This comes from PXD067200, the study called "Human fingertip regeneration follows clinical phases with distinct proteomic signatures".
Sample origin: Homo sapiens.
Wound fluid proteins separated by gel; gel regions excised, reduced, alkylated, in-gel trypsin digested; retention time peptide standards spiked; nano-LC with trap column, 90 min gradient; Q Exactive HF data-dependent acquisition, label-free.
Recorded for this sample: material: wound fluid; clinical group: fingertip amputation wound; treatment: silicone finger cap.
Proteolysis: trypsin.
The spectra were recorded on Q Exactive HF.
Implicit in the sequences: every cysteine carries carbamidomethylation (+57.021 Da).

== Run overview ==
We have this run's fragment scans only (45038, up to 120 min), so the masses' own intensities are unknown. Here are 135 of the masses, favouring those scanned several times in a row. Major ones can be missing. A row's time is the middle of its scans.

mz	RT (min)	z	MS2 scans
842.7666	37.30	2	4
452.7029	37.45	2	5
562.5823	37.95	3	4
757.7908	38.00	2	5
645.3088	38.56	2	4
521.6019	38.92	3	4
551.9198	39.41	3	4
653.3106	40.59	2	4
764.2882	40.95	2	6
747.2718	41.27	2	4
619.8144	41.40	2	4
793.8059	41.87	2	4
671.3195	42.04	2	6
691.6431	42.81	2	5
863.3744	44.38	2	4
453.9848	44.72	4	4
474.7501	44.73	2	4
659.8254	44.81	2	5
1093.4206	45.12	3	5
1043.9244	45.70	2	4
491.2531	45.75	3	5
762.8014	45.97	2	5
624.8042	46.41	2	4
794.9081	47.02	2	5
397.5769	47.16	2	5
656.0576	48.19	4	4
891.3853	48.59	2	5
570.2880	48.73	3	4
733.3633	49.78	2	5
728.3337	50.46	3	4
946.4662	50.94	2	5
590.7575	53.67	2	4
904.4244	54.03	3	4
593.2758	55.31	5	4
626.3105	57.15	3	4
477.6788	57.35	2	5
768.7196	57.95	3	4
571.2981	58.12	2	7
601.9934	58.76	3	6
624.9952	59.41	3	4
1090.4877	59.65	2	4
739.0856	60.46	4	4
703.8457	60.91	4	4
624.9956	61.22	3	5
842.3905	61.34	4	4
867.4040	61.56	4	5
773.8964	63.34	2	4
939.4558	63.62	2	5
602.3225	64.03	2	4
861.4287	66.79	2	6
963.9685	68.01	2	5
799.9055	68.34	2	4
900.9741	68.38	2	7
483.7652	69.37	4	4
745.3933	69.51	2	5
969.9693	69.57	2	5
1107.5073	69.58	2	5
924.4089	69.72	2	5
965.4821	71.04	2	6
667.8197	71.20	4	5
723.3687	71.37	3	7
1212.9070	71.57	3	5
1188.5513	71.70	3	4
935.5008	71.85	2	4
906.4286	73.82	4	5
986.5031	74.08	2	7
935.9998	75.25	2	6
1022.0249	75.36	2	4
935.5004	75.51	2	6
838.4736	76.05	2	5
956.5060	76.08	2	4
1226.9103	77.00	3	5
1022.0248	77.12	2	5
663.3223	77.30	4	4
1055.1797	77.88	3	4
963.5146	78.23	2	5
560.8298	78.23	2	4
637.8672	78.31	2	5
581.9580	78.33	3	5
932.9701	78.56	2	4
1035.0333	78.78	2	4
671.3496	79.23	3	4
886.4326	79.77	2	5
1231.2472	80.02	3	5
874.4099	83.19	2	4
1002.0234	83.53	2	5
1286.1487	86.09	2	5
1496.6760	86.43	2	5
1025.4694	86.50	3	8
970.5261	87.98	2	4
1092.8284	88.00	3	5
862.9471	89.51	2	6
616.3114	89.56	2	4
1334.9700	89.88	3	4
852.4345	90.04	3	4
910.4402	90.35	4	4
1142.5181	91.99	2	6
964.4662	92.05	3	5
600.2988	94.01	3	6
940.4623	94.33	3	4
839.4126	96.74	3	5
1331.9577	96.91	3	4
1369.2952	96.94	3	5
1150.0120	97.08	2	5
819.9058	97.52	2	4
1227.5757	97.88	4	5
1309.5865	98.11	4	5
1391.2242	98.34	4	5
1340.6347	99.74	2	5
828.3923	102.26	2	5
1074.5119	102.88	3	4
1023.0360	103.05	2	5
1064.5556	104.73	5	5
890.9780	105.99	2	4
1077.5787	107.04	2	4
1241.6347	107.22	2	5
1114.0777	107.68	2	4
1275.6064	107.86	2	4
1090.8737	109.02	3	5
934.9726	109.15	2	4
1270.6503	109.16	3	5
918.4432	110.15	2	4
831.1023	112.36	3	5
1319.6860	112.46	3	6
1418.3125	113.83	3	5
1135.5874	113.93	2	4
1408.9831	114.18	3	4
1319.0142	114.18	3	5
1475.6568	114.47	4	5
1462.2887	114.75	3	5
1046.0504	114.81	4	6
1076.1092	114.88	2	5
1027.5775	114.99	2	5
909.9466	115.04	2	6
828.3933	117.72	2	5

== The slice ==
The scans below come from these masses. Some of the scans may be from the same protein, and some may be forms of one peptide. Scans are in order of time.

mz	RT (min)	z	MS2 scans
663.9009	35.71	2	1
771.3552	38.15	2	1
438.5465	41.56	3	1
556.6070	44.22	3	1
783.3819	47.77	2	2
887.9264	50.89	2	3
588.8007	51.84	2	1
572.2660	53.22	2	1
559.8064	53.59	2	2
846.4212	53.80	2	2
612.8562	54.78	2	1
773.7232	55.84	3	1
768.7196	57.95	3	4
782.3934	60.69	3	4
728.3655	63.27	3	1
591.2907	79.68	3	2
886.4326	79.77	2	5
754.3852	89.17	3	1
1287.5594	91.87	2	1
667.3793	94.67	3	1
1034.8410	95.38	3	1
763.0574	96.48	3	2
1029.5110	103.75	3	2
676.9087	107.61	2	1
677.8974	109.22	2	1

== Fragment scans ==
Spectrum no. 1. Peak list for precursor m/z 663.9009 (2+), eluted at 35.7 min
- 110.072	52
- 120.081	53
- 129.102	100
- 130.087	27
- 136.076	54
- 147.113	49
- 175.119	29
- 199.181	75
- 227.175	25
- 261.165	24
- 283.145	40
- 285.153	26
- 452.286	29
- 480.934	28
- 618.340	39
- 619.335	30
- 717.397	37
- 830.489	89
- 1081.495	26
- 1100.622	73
Peak identities: 830.489 = y(7) | 199.181 = a(2) | 1100.622 = y(10) | 618.340 = y(5) | 717.397 = y(6) | 175.119 = y(1) | 285.153 = int. LGN | 227.175 = b(2)
Plausible peptides:
  LLGNVLVCVLAR [0.90]
Source protein: Hemoglobin subunit delta (HBD, P02042) (or a close relative)

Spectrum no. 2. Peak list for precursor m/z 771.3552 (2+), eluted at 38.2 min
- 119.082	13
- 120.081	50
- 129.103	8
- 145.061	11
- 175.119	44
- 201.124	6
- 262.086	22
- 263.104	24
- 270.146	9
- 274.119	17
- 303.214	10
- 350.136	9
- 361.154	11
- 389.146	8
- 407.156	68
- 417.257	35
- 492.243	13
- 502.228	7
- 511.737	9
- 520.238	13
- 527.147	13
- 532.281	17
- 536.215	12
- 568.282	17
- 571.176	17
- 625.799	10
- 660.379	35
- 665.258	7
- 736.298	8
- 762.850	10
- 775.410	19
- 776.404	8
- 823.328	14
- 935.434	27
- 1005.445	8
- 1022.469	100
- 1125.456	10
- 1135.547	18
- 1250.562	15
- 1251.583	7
Peak identities: 1022.469 = y(8) | 407.156 = b(4) | 120.081 = imm(F) | 175.119 = y(1) | 660.379 = y(5) | 417.257 = y(3) | 935.434 = y(7) | 263.104 = int. FD | 775.410 = y(6) | 1135.547 = y(9) | 274.119 = b(3)-H2O | 568.282 = y(9)^2 | 532.281 = y(4) | 1250.562 = y(10) | 492.243 = a(5) | 520.238 = b(5) | 145.061 = b(2) | 361.154 = int. ISC | 625.799 = y(10)^2 | 303.214 = y(2) | 1125.456 = b(10) | 762.850 = p-NH3^2 | 511.737 = y(8)^2 | 350.136 = int. SFD | 1005.445 = y(8)-NH3 | 389.146 = b(4)-H2O | 502.228 = b(5)-H2O | 201.124 = int. IS
Plausible peptides:
  GSFDISCDKDNKR [0.99]
Source protein: Cathelicidin antimicrobial peptide (CAMP, P49913)

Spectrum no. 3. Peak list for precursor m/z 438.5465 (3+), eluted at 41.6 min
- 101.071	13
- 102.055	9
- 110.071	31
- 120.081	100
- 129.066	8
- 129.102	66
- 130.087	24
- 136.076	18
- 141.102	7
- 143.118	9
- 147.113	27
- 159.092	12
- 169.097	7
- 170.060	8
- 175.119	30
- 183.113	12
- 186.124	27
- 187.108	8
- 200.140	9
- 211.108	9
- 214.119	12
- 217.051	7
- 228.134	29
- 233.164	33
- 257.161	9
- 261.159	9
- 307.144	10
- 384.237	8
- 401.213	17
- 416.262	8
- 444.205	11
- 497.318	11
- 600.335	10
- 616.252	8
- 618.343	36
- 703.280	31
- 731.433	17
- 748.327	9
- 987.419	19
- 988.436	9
Peak identities: 129.102 = y(1)-H2O | 110.071 = imm(H) | 703.280 = y(6) | 228.134 = b(2) | 147.113 = y(1) | 130.087 = y(1)-NH3 | 987.419 = y(10) | 214.119 = int. VGG | 444.205 = y(3) | 307.144 = y(2) | 211.108 = b(2)-NH3 | 200.140 = a(2) | 616.252 = y(5)
Plausible peptides:
  INVGGGLSGDHCK [0.99]
Source protein: Complement component C8 alpha chain (C8A, P07357)

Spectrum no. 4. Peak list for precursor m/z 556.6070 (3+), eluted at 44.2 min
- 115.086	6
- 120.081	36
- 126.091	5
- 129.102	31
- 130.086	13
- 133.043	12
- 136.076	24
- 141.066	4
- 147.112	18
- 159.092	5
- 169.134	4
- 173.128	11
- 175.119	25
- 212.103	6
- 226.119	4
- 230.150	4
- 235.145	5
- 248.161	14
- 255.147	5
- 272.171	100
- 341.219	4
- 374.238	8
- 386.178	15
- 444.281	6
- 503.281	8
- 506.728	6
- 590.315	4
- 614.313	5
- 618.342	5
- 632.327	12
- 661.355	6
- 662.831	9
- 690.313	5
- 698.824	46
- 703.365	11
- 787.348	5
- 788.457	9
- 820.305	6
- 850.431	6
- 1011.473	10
Peak identities: 272.171 = y(2) | 698.824 = b(11)^2 | 120.081 = imm(F) | 175.119 = y(1) | 136.076 = imm(Y) | 386.178 = int. DNR | 133.043 = imm(C(cam)) | 1011.473 = b(8) | 255.147 = y(2)-NH3 | 690.313 = b(11)-NH3^2
Plausible peptides:
  RFYVVACDNRDPR [0.90]
Source protein: Eosinophil cationic protein (RNASE3, P12724)

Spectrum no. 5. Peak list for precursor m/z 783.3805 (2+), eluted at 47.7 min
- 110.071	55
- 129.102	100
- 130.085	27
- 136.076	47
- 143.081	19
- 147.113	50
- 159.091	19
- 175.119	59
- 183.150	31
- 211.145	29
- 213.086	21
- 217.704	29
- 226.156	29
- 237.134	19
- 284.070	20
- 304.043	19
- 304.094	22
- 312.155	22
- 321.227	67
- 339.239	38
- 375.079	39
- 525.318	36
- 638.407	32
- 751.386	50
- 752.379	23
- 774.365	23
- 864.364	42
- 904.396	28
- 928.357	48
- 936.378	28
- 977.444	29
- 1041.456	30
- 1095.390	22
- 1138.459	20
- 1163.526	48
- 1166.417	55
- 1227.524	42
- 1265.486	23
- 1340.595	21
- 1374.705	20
Peak identities: 321.227 = b(3)-H2O | 175.119 = y(1) | 751.386 = p-CH4SO^2 | 1163.526 = y(10)-CH4SO | 928.357 = y(8) | 1227.524 = y(10) | 864.364 = y(8)-CH4SO | 339.239 = b(3) | 525.318 = b(4) | 638.407 = b(5) | 1041.456 = y(9) | 226.156 = b(2) | 977.444 = y(9)-CH4SO | 774.365 = p-H2O^2 | 1340.595 = y(11) | 159.091 = imm(W)
Plausible peptides:
  KPIWLSQM[+15.9949]SCSGR [0.90]
Source protein: CD5 antigen-like (CD5L, O43866)

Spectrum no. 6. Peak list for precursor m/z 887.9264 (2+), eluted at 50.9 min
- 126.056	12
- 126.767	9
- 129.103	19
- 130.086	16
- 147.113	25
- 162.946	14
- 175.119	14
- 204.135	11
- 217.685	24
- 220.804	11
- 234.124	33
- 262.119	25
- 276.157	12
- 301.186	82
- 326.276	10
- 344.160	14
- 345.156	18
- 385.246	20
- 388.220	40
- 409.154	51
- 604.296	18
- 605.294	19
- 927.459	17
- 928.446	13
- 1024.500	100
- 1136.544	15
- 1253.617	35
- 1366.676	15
Peak identities: 1024.500 = y(10) | 301.186 = y(3) | 409.154 = b(3) | 388.220 = y(4) | 1253.617 = y(12) | 234.124 = a(2) | 147.113 = y(1) | 262.119 = b(2) | 129.103 = y(1)-H2O | 345.156 = b(3)-CH4SO | 604.296 = y(6) | 927.459 = y(9) | 130.086 = y(1)-NH3 | 1366.676 = y(13) | 204.135 = y(2)
Plausible peptides:
  NFM[+15.9949]LTQPHSVSESPGK [0.99]
Source protein: Immunoglobulin lambda variable 6-57 (IGLV6-57, P01721)

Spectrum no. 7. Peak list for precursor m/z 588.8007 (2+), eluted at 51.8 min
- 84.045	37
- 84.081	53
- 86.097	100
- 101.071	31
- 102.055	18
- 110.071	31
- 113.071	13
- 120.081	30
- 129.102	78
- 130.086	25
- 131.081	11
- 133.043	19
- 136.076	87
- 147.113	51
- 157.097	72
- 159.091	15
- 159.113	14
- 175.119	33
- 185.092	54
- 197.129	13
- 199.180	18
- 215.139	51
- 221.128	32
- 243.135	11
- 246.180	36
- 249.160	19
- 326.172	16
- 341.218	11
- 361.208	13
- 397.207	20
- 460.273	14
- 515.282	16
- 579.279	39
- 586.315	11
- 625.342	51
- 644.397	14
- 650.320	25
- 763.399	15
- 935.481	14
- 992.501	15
Peak identities: 86.097 = imm(L/I) | 129.102 = y(1)-H2O | 157.097 = a(2) | 185.092 = b(2) | 84.081 = imm(K-NH3) | 147.113 = y(1) | 246.180 = y(2) | 130.086 = y(1)-NH3 | 992.501 = y(9) | 460.273 = y(4) | 644.397 = y(6) | 361.208 = y(3)
Plausible peptides:
  [+26.0157]-SASNM[+15.9949]AIVDVK [0.80]
Source protein: Alpha-2-macroglobulin (A2M, P01023), if the peptide is right

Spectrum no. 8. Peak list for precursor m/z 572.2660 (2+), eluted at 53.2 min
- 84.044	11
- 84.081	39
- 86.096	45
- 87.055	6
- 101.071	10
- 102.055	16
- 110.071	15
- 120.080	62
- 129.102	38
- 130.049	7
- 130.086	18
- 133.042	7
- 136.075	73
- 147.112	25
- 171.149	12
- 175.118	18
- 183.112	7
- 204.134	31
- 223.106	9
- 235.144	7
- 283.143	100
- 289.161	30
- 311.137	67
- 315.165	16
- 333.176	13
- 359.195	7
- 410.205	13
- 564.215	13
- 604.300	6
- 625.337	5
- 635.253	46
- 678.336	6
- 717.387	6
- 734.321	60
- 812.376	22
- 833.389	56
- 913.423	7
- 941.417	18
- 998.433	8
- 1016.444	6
Peak identities: 283.143 = a(2) | 136.075 = imm(Y) | 311.137 = b(2) | 120.080 = imm(F) | 734.321 = y(6) | 833.389 = y(7) | 635.253 = y(5) | 289.161 = y(2) | 175.118 = y(1) | 410.205 = b(3) | 564.215 = y(4) | 133.042 = imm(C(cam)) | 87.055 = imm(N)
Plausible peptides:
  FYVVACDNR [0.99]
Source protein: Eosinophil cationic protein (RNASE3, P12724)

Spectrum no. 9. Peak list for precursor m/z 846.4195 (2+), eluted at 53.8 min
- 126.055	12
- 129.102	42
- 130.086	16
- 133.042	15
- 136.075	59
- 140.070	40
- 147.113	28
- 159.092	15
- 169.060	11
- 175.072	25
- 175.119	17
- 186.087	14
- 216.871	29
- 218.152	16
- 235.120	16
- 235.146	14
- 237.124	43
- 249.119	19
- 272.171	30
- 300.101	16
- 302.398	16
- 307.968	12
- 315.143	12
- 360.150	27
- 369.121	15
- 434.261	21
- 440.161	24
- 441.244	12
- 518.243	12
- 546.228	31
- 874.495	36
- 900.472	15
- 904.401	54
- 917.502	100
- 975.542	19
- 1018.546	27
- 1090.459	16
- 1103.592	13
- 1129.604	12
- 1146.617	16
Peak identities: 917.502 = y(9) | 129.102 = y(1)-H2O | 546.228 = b(5) | 147.113 = y(1) | 360.150 = b(4) | 1018.546 = y(10) | 175.072 = b(2) | 434.261 = y(4) | 1146.617 = y(11) | 130.086 = y(1)-NH3 | 159.092 = imm(W) | 900.472 = y(9)-NH3 | 1129.604 = y(11)-NH3
Plausible peptides:
  SSGQWQTPGATR[+0.9840]SLSK [0.40]
Source protein: Complement C2 (C2, P06681), if the peptide is right

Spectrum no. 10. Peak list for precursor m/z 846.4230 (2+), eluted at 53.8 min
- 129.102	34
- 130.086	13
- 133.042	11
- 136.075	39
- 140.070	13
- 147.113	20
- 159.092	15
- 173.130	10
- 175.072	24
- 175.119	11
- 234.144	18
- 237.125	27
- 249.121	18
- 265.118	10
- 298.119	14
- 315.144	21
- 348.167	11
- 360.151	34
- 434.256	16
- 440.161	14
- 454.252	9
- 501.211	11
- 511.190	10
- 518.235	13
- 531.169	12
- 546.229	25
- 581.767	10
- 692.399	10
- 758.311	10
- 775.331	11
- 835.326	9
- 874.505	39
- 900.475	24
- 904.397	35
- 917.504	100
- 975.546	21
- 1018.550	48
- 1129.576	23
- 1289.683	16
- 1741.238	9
Peak identities: 917.504 = y(9) | 1018.550 = y(10) | 360.151 = b(4) | 129.102 = y(1)-H2O | 546.229 = b(5) | 900.475 = y(9)-NH3 | 175.072 = b(2) | 1129.576 = y(11)-NH3 | 315.144 = int. QW | 147.113 = y(1) | 234.144 = y(2) | 434.256 = y(4) | 159.092 = imm(W) | 518.235 = a(5) | 130.086 = y(1)-NH3 | 775.331 = b(7) | 758.311 = b(7)-NH3 | 692.399 = y(6)
Plausible peptides:
  SSGQWQTPGATR[+0.9840]SLSK [0.90]
Source protein: Complement C2 (C2, P06681)

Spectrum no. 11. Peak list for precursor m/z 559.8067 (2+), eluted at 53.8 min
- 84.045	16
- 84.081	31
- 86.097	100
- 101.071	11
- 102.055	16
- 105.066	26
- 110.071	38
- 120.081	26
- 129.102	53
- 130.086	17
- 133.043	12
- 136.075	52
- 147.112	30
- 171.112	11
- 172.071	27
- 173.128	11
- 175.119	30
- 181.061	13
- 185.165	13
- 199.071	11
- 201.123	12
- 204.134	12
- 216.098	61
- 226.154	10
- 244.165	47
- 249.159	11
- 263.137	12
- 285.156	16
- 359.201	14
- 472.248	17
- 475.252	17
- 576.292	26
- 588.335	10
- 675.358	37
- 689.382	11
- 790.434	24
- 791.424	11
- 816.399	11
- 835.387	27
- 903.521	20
Peak identities: 86.097 = imm(L/I) | 216.098 = b(2) | 129.102 = y(1)-H2O | 84.081 = imm(K-NH3) | 147.112 = y(1) | 790.434 = y(8) | 903.521 = y(9) | 130.086 = y(1)-NH3 | 475.252 = y(5) | 84.045 = imm(Q-NH3) | 204.134 = y(2) | 199.071 = b(2)-NH3 | 689.382 = y(7) | 101.071 = imm(Q) | 588.335 = y(6)
Plausible peptides:
  SQLTTLGVDGK [0.99]
Source protein: Apolipoprotein M (APOM, O95445)

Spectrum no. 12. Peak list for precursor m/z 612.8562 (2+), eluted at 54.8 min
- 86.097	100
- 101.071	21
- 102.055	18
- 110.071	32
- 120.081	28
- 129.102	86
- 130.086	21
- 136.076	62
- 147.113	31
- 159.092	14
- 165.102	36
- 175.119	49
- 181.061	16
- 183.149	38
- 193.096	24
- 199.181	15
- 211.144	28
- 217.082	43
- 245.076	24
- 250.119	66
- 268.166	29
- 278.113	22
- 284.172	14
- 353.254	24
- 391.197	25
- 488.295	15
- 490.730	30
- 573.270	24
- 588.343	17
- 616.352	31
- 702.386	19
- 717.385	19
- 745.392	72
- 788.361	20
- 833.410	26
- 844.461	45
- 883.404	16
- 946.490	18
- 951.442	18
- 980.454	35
Peak identities: 86.097 = imm(L/I) | 745.392 = y(6) | 175.119 = y(1) | 844.461 = y(7) | 616.352 = y(5) | 268.166 = b(3) | 101.071 = imm(Q) | 102.055 = imm(E) | 488.295 = y(4)
Plausible peptides:
  LGPLVEQGR[+0.9840]VR [0.90]
Source protein: Apolipoprotein E (APOE, P02649)

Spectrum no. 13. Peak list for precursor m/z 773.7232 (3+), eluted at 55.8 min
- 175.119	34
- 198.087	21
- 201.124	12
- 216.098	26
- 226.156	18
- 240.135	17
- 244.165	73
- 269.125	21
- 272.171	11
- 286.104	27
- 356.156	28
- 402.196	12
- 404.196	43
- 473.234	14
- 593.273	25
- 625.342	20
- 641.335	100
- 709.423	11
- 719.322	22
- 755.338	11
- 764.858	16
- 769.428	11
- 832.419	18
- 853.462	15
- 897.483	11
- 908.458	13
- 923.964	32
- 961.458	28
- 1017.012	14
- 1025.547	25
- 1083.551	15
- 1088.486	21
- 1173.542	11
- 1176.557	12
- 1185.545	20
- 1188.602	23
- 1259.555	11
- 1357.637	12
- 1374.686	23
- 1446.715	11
Peak identities: 641.335 = y(6) | 175.119 = y(1) | 923.964 = y(16)^2 | 356.156 = b(4)-H2O | 1025.547 = y(9) | 1188.602 = y(10) | 1374.686 = y(11) | 269.125 = b(3)-H2O | 473.234 = b(5) | 1017.012 = y(18)^2 | 402.196 = int. SQSV | 769.428 = y(7) | 897.483 = y(8) | 272.171 = y(2)
Plausible peptides:
  ASQSVSSNLAWYQQKP[+15.9949]GQAPR [0.70]
Source protein: Immunoglobulin kappa variable 3D-15 (IGKV3D-15, A0A087WSY6) (or a close relative), if the peptide is right

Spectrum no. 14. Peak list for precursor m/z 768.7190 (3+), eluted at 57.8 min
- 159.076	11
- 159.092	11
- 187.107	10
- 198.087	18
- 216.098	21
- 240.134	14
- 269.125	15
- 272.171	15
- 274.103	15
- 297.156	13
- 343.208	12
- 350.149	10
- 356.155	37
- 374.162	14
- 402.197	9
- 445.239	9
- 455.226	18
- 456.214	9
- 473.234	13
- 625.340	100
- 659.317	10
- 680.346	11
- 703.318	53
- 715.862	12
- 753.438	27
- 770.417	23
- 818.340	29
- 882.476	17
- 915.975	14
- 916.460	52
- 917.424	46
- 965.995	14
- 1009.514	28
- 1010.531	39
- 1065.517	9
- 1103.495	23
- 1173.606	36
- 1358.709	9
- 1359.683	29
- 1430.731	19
Peak identities: 625.340 = y(6) | 916.460 = y(16)^2 | 917.424 = b(17)^2 | 1010.531 = y(9) | 356.155 = b(4)-H2O | 1173.606 = y(10) | 1359.683 = y(11) | 1009.514 = y(18)^2 | 753.438 = y(7) | 216.098 = int. SQ | 1430.731 = y(12) | 455.226 = b(5)-H2O | 198.087 = int. SQ-H2O | 882.476 = y(8) | 269.125 = b(3)-H2O | 272.171 = y(2) | 965.995 = y(17)^2 | 374.162 = b(4) | 297.156 = int. QAP | 473.234 = b(5) | 343.208 = y(3) | 715.862 = y(12)^2 | 159.076 = b(2) | 159.092 = imm(W) | 680.346 = y(11)^2 | 350.149 = int. WY | 187.107 = int. SV | 445.239 = a(5) | 1065.517 = b(20)^2 | 402.197 = int. SQSV | 456.214 = b(5)-NH3
Plausible peptides:
  ASQSVSSNLAWYQQ[+0.9840]KPGQAPR [0.95]
Source protein: Immunoglobulin kappa variable 3D-15 (IGKV3D-15, A0A087WSY6) (or a close relative)

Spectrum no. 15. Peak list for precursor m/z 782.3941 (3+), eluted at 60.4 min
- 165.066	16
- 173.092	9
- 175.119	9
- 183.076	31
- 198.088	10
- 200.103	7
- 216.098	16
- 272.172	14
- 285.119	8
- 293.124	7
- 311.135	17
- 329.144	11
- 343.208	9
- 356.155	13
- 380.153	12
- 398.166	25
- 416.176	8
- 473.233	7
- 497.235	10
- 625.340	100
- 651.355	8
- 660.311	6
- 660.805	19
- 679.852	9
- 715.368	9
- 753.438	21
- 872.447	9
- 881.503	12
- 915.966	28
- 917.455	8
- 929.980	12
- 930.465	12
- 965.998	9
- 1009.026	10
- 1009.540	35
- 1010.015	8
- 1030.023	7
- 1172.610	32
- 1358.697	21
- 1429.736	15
Against scan 14, this peptide measures about 41.03 Da heavier. Shared peaks include scan 14's y(2), y(3), y(6) and y(7).
Peak identities: 625.340 = y(6) | 1009.540 = y(9) | 1172.610 = y(10) | 183.076 = b(2)-H2O | 915.966 = y(16)^2 | 398.166 = b(4)-H2O | 753.438 = y(7) | 1358.697 = y(11) | 311.135 = b(3)-H2O | 216.098 = int. SQ | 1429.736 = y(12) | 272.172 = y(2) | 881.503 = y(8) | 329.144 = b(3) | 497.235 = b(5)-H2O | 198.088 = int. SQ-H2O | 1009.026 = y(18)^2 | 173.092 = a(2) | 343.208 = y(3) | 175.119 = y(1) | 715.368 = y(12)^2 | 679.852 = y(11)^2 | 872.447 = y(15)^2 | 416.176 = b(4) | 200.103 = int. QA
Plausible peptides:
  [+42.0106]-ASQSVSSNLAWYQQKPGQAPR [0.90]
Source protein: Immunoglobulin kappa variable 3D-15 (IGKV3D-15, A0A087WSY6) (or a close relative)

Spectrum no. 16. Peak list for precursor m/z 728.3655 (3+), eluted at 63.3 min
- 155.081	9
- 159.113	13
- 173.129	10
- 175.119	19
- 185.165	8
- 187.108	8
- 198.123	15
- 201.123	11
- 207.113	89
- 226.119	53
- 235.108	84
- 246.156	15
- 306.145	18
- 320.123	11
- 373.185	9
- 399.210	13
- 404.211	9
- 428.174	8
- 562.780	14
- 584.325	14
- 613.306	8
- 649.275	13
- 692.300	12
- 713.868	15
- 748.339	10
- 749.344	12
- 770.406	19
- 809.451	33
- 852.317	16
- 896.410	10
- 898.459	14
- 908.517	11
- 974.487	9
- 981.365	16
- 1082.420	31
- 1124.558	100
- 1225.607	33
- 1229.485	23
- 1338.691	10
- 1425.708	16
Peak identities: 1225.607 = y(10) | 1425.708 = y(12) | 1338.691 = y(11) | 613.306 = y(10)^2
Plausible peptides:
  GNLQGSSLSLFLDERM[+15.9949]AAEK picked at isotope +1 [0.40]
  DSVMQQNLVYYRFHRAR [0.05]
More than one peptide fits the precursor and some of the fragments.
Source protein: Spectrin beta chain, non-erythrocytic 5 (SPTBN5, Q9NRC6), if the peptide is right

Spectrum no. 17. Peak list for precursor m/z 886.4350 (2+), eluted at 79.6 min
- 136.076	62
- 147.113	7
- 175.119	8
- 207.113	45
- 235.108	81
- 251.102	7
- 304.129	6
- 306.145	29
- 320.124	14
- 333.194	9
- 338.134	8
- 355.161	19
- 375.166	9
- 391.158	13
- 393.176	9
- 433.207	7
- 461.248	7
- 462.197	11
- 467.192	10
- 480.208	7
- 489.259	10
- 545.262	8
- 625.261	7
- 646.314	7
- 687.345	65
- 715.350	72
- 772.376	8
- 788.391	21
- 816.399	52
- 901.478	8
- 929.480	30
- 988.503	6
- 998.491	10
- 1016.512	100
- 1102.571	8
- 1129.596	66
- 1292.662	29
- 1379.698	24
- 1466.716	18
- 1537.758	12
Peak identities: 1016.512 = y(8) | 235.108 = b(2) | 715.350 = y(5) | 1129.596 = y(9) | 136.076 = imm(Y) | 816.399 = y(6) | 207.113 = a(2) | 929.480 = y(7) | 1292.662 = y(10) | 306.145 = b(3) | 1379.698 = y(11) | 355.161 = int. PEQ | 1466.716 = y(12) | 320.124 = int. SSY-H2O | 1537.758 = y(13) | 462.197 = b(5)-H2O | 998.491 = y(8)-H2O | 489.259 = y(3) | 375.166 = b(4)-H2O | 393.176 = b(4) | 338.134 = int. SSY | 175.119 = y(1) | 251.102 = int. SY | 625.261 = b(6)-H2O | 480.208 = b(5)
Plausible peptides:
  YAASSYLSLTPEQWR [0.99]
Source protein: Immunoglobulin lambda-like polypeptide 1 (IGLL1, P15814)

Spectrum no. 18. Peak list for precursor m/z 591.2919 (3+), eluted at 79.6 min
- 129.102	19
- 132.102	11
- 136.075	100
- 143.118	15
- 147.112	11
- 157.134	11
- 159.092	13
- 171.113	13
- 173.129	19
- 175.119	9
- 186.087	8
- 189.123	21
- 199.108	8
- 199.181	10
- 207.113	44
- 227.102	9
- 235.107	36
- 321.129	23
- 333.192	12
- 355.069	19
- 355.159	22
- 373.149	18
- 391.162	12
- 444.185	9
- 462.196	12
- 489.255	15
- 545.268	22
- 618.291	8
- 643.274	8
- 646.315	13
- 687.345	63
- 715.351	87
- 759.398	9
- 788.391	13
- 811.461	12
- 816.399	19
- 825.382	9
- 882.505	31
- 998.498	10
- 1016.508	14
Same neutral mass as scan 17, at another charge and at about the same time. Recurring here: that scan's b(2), y(1), y(3), y(5), y(6) and y(8).
Peak identities: 136.075 = imm(Y) | 715.351 = y(5) | 207.113 = a(2) | 235.107 = b(2) | 355.159 = int. PEQ | 816.399 = y(6) | 489.255 = y(3) | 1016.508 = y(8) | 159.092 = imm(W) | 171.113 = int. TP-CO | 462.196 = b(5)-H2O | 998.498 = y(8)-H2O | 444.185 = int. EQW | 227.102 = int. PE | 825.382 = b(8)-H2O | 175.119 = y(1) | 199.108 = int. TP | 643.274 = b(6) | 618.291 = y(4)
Plausible peptides:
  YAASSYLSLTPEQWR [0.99]
Source protein: Immunoglobulin lambda-like polypeptide 1 (IGLL1, P15814)

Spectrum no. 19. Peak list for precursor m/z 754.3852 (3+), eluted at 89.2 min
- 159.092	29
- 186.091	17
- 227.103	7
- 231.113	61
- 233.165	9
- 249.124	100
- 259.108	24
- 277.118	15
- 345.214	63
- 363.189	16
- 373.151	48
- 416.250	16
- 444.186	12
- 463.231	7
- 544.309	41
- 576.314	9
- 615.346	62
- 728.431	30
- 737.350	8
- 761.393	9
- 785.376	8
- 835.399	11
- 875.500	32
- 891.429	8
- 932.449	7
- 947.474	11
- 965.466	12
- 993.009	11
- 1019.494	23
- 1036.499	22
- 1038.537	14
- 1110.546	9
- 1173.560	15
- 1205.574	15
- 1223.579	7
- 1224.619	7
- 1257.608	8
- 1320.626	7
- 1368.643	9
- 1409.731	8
Peak identities: 249.124 = a(2) | 345.214 = y(3) | 615.346 = y(7) | 544.309 = y(6) | 875.500 = y(9) | 728.431 = y(8) | 159.092 = imm(W) | 259.108 = b(2)-H2O | 1019.494 = b(9)-H2O | 416.250 = y(4) | 277.118 = b(2) | 1205.574 = b(10)-H2O | 993.009 = y(18)^2 | 1368.643 = b(11)-H2O | 576.314 = int. PEVHL | 1409.731 = y(13) | 891.429 = b(8)-H2O | 227.103 = int. PE | 463.231 = int. PEVH | 1223.579 = b(10)
Plausible peptides:
  EFPEVHLGQWYFIAGAAPTK [0.99]
Source protein: Apolipoprotein M (APOM, O95445)
Likely interfering peptide: EFNAETFTFHADICTLSEK, 3+, precursor 754.01. Ions: 363.189 = y(3) | 737.350 = y(6) | 965.466 = y(8) | 1036.499 = y(9) | 1173.560 = y(10) | 1320.626 = y(11)

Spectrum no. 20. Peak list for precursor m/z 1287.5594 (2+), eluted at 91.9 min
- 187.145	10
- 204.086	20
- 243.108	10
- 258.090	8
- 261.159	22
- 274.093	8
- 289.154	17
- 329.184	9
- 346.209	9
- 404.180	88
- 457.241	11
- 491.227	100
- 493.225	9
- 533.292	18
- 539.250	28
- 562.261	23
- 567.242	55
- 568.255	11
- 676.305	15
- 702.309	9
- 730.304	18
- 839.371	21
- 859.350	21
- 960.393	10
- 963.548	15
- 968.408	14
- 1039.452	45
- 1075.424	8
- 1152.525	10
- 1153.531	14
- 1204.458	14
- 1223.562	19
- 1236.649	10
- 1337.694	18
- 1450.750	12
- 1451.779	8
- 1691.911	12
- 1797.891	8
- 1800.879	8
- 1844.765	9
Peak identities: 491.227 = y(4) | 404.180 = b(3) | 567.242 = b(4) | 1039.452 = y(9) | 539.250 = a(4) | 562.261 = y(5) | 261.159 = a(2) | 839.371 = y(7) | 859.350 = b(6) | 1223.562 = y(11) | 730.304 = b(5) | 289.154 = b(2) | 676.305 = y(6) | 968.408 = y(8) | 1153.531 = y(10) isotope | 1204.458 = b(9) | 568.255 = y(10)-NH3^2 | 960.393 = b(7) | 1152.525 = y(10) | 702.309 = a(5) | 1844.765 = y(16) | 258.090 = int. PC | 1075.424 = b(8)
Plausible peptides:
  [+26.0157]-VYDYYETDEFAIAEYNAPCSK [0.90]
Source protein: Alpha-2-macroglobulin (A2M, P01023)

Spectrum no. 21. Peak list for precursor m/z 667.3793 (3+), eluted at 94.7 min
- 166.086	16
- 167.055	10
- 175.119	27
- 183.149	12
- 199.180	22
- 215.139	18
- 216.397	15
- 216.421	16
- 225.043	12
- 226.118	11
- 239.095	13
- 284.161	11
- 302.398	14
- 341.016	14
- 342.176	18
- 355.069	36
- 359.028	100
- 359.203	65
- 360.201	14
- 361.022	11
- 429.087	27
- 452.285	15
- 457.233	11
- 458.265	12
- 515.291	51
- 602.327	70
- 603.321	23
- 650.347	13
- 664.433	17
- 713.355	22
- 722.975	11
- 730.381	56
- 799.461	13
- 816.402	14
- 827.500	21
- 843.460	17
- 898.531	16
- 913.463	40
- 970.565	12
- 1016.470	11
Peak identities: 602.327 = y(6) | 359.203 = y(3) | 730.381 = y(7) | 515.291 = y(5) | 175.119 = y(1) | 713.355 = y(7)-NH3 | 827.500 = b(7) | 215.139 = int. TL | 342.176 = y(3)-NH3 | 664.433 = b(6) | 843.460 = y(8) | 898.531 = b(8) | 458.265 = y(4) | 284.161 = int. VPS
Plausible peptides:
  [+27.9949]-APKLLIYAASTLQSGVPSR [0.50]
  APK[+27.9949]LLIYAASTLQSGVPSR [0.30]
Same sequence; the site is what is uncertain.
Source protein: Immunoglobulin kappa variable 1-8 (IGKV1-8, A0A0C4DH67) (or a close relative), if the peptide is right

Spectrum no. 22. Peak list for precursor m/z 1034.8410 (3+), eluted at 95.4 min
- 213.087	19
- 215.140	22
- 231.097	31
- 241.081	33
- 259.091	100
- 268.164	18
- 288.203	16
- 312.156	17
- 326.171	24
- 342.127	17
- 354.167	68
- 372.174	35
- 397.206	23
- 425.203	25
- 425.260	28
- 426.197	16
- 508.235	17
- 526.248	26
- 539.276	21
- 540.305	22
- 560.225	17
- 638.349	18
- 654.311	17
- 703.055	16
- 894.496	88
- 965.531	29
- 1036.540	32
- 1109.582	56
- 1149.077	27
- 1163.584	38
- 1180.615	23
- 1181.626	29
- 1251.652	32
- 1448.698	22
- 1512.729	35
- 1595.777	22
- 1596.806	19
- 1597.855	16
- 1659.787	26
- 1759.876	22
Peak identities: 259.091 = b(2) | 894.496 = y(7) | 354.167 = b(3)-H2O | 1109.582 = y(10) | 1163.584 = y(11)-NH3 | 1512.729 = y(14) | 372.174 = b(3) | 241.081 = b(2)-H2O | 1251.652 = y(12) | 231.097 = a(2) | 965.531 = y(8) | 1181.626 = y(11) isotope | 425.260 = y(3) | 1149.077 = y(21)^2 | 526.248 = b(5)-H2O | 1659.787 = y(15) | 425.203 = b(4)-H2O | 1180.615 = y(11) | 539.276 = int. PVDNI | 213.087 = int. DP | 638.349 = int. PVDNIV | 312.156 = int. DPV | 426.197 = int. PVDN | 288.203 = y(2)
Plausible peptides:
  EELATFDPVDNIVFNM[+15.9949]AAGSAPMQLHLR [0.90]
Source protein: Apolipoprotein M (APOM, O95445)

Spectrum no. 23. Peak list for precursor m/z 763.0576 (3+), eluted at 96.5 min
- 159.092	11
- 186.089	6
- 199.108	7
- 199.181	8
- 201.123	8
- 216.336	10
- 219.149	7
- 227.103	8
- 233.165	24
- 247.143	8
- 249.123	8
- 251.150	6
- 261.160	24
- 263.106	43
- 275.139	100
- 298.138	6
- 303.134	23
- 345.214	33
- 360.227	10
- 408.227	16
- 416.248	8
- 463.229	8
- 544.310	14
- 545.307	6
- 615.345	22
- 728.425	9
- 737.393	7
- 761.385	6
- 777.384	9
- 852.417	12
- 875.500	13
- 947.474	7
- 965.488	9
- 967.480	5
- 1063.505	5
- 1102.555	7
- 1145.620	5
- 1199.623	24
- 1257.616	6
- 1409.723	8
Peak identities: 275.139 = a(2) | 345.214 = y(3) | 261.160 = int. FI | 233.165 = int. FI-CO | 303.134 = b(2) | 615.345 = y(7) | 544.310 = y(6) | 875.500 = y(9) | 159.092 = imm(W) | 728.425 = y(8) | 463.229 = int. PEVH | 1409.723 = y(13) | 227.103 = int. PE | 416.248 = y(4) | 199.108 = int. PT | 186.089 = int. GQ | 251.150 = int. HL
Plausible peptides:
  [+26.0157]-EFPEVHLGQWYFIAGAAPTK [0.40]
Source protein: Apolipoprotein M (APOM, O95445), if the peptide is right

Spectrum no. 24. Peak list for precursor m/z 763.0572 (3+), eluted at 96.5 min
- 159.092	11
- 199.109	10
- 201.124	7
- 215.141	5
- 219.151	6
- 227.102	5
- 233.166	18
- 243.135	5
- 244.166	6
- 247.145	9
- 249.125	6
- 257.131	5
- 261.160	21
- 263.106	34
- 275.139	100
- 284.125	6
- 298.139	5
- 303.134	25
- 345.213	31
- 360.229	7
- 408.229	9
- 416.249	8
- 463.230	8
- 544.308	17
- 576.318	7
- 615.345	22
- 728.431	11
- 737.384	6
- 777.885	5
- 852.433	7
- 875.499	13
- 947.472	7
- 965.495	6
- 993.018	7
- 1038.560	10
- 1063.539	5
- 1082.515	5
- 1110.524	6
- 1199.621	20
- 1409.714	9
Compared with scan 19, this peptide measures about 26.02 Da heavier. Recurring here: scan 19's y(3), y(4), y(6), y(7), y(8), y(9), y(13) and y(18)^2. Moved by the same mass: scan 19's b(2) to 303.134.
Peak identities: 275.139 = a(2) | 345.213 = y(3) | 303.134 = b(2) | 615.345 = y(7) | 261.160 = int. FI | 233.166 = int. FI-CO | 544.308 = y(6) | 875.499 = y(9) | 728.431 = y(8) | 159.092 = imm(W) | 1038.560 = y(10) | 199.109 = int. PT | 1409.714 = y(13) | 463.230 = int. PEVH | 416.249 = y(4) | 576.318 = int. PEVHL | 993.018 = y(18)^2 | 227.102 = int. PE
Plausible peptides:
  [+26.0157]-EFPEVHLGQWYFIAGAAPTK [0.90]
Source protein: Apolipoprotein M (APOM, O95445)

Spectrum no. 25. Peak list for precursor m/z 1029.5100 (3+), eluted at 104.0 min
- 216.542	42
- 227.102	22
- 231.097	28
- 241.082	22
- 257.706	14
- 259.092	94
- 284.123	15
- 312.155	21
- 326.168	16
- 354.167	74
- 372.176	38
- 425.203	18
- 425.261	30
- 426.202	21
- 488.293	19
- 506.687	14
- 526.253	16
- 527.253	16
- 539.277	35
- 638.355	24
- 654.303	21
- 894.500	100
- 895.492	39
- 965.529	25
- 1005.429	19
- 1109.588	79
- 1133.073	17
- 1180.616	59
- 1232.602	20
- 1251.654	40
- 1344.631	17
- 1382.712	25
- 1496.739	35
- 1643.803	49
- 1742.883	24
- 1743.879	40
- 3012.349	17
Compared with scan 22, the neutral mass is about 15.99 Da lighter. Recurring here: that scan's b(2), b(3), y(3), y(7), y(8), y(10), y(11) and y(12). Moved by the same mass: that scan's y(14) to 1496.739, y(15) to 1643.803.
Peak identities: 894.500 = y(7) | 259.092 = b(2) | 1109.588 = y(10) | 354.167 = b(3)-H2O | 1180.616 = y(11) | 1643.803 = y(15) | 1251.654 = y(12) | 1743.879 = y(16) isotope | 372.176 = b(3) | 539.277 = int. PVDNI | 1496.739 = y(14) | 425.261 = y(3) | 231.097 = a(2) | 1382.712 = y(13) | 965.529 = y(8) | 1742.883 = y(16) | 241.082 = b(2)-H2O | 312.155 = int. DPV | 425.203 = b(4)-H2O | 1344.631 = b(12) | 526.253 = b(5)-H2O
Plausible peptides:
  EELATFDPVDNIVFNMAAGSAPMQLHLR [0.90]
Source protein: Apolipoprotein M (APOM, O95445)

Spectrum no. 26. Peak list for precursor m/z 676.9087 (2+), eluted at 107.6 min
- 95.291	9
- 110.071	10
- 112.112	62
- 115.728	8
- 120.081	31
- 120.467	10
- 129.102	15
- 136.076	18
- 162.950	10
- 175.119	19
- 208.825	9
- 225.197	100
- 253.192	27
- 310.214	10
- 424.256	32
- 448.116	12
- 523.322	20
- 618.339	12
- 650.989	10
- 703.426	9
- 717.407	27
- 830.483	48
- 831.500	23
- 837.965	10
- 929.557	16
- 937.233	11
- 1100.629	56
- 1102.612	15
Relative to scan 1, this peptide measures about 26.02 Da heavier. Shared peaks include scan 1's y(1), y(5), y(6), y(7) and y(10). Shifted by that mass: that scan's b(2) to 253.192.
Peak identities: 225.197 = a(2) | 112.112 = a(1) | 1100.629 = y(10) | 830.483 = y(7) | 424.256 = b(4) | 253.192 = b(2) | 717.407 = y(6) | 523.322 = b(5) | 175.119 = y(1) | 929.557 = y(8) | 618.339 = y(5) | 310.214 = b(3)
Plausible peptides:
  [+26.0157]-LLGNVLVCVLAR [0.85]
Source protein: Hemoglobin subunit delta (HBD, P02042) (or a close relative)

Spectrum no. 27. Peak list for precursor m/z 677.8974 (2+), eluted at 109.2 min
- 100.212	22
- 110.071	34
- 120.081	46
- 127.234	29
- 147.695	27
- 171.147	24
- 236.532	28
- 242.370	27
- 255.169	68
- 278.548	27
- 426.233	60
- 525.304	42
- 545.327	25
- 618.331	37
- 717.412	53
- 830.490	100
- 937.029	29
Peak identities: 830.490 = y(7) | 255.169 = b(2) | 426.233 = b(4) | 717.412 = y(6) | 525.304 = b(5) | 618.331 = y(5)
Plausible peptides:
  [+27.9949]-LLGNVLVCVLAR [0.40]
Source protein: Hemoglobin subunit delta (HBD, P02042) (or a close relative), if the peptide is right

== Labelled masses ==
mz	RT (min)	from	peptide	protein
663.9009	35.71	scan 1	LLGNVLVCVLAR	HBD (or a close relative)
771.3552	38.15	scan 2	GSFDISCDKDNKR	CAMP
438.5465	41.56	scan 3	INVGGGLSGDHCK	C8A
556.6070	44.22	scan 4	RFYVVACDNRDPR	RNASE3
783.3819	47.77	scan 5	KPIWLSQM[+15.9949]SCSGR	CD5L
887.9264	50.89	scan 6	NFM[+15.9949]LTQPHSVSESPGK	IGLV6-57
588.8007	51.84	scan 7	[+26.0157]-SASNM[+15.9949]AIVDVK (uncertain)	A2M, if the peptide is right
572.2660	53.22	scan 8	FYVVACDNR	RNASE3
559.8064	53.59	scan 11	SQLTTLGVDGK	APOM
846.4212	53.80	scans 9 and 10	SSGQWQTPGATR[+0.9840]SLSK	C2
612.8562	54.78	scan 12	LGPLVEQGR[+0.9840]VR	APOE
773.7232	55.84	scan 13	ASQSVSSNLAWYQQKP[+15.9949]GQAPR (uncertain)	IGKV3D-15 (or a close relative), if the peptide is right
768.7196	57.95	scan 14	ASQSVSSNLAWYQQ[+0.9840]KPGQAPR	IGKV3D-15 (or a close relative)
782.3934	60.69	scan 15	[+42.0106]-ASQSVSSNLAWYQQKPGQAPR	IGKV3D-15 (or a close relative)
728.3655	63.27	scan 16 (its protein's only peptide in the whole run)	GNLQGSSLSLFLDERM[+15.9949]AAEK picked at isotope +1 (only a guess)	SPTBN5, if the peptide is right (rests on one peptide)
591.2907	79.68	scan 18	YAASSYLSLTPEQWR	IGLL1
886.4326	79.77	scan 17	YAASSYLSLTPEQWR	IGLL1
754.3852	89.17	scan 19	EFPEVHLGQWYFIAGAAPTK	APOM
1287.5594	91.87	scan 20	[+26.0157]-VYDYYETDEFAIAEYNAPCSK	A2M
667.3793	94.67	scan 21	[+27.9949]-APKLLIYAASTLQSGVPSR (only a guess)	IGKV1-8 (or a close relative), if the peptide is right
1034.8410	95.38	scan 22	EELATFDPVDNIVFNM[+15.9949]AAGSAPMQLHLR	APOM
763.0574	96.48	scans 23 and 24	[+26.0157]-EFPEVHLGQWYFIAGAAPTK	APOM
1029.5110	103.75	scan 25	EELATFDPVDNIVFNMAAGSAPMQLHLR	APOM
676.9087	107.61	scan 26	[+26.0157]-LLGNVLVCVLAR	HBD (or a close relative)
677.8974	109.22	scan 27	[+27.9949]-LLGNVLVCVLAR (only a guess)	HBD (or a close relative), if the peptide is right

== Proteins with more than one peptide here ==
- Scans 4 and 8: 2 peptides of Eosinophil cationic protein (RNASE3, P12724). These scans cover residues 132-144 of its 160 residues.
- Scans 11, 19, 22, 24 and 25: 3 peptides of Apolipoprotein M (APOM, O95445). These scans cover residues 27-85 of its 188 residues. Scan 23 may belong here too.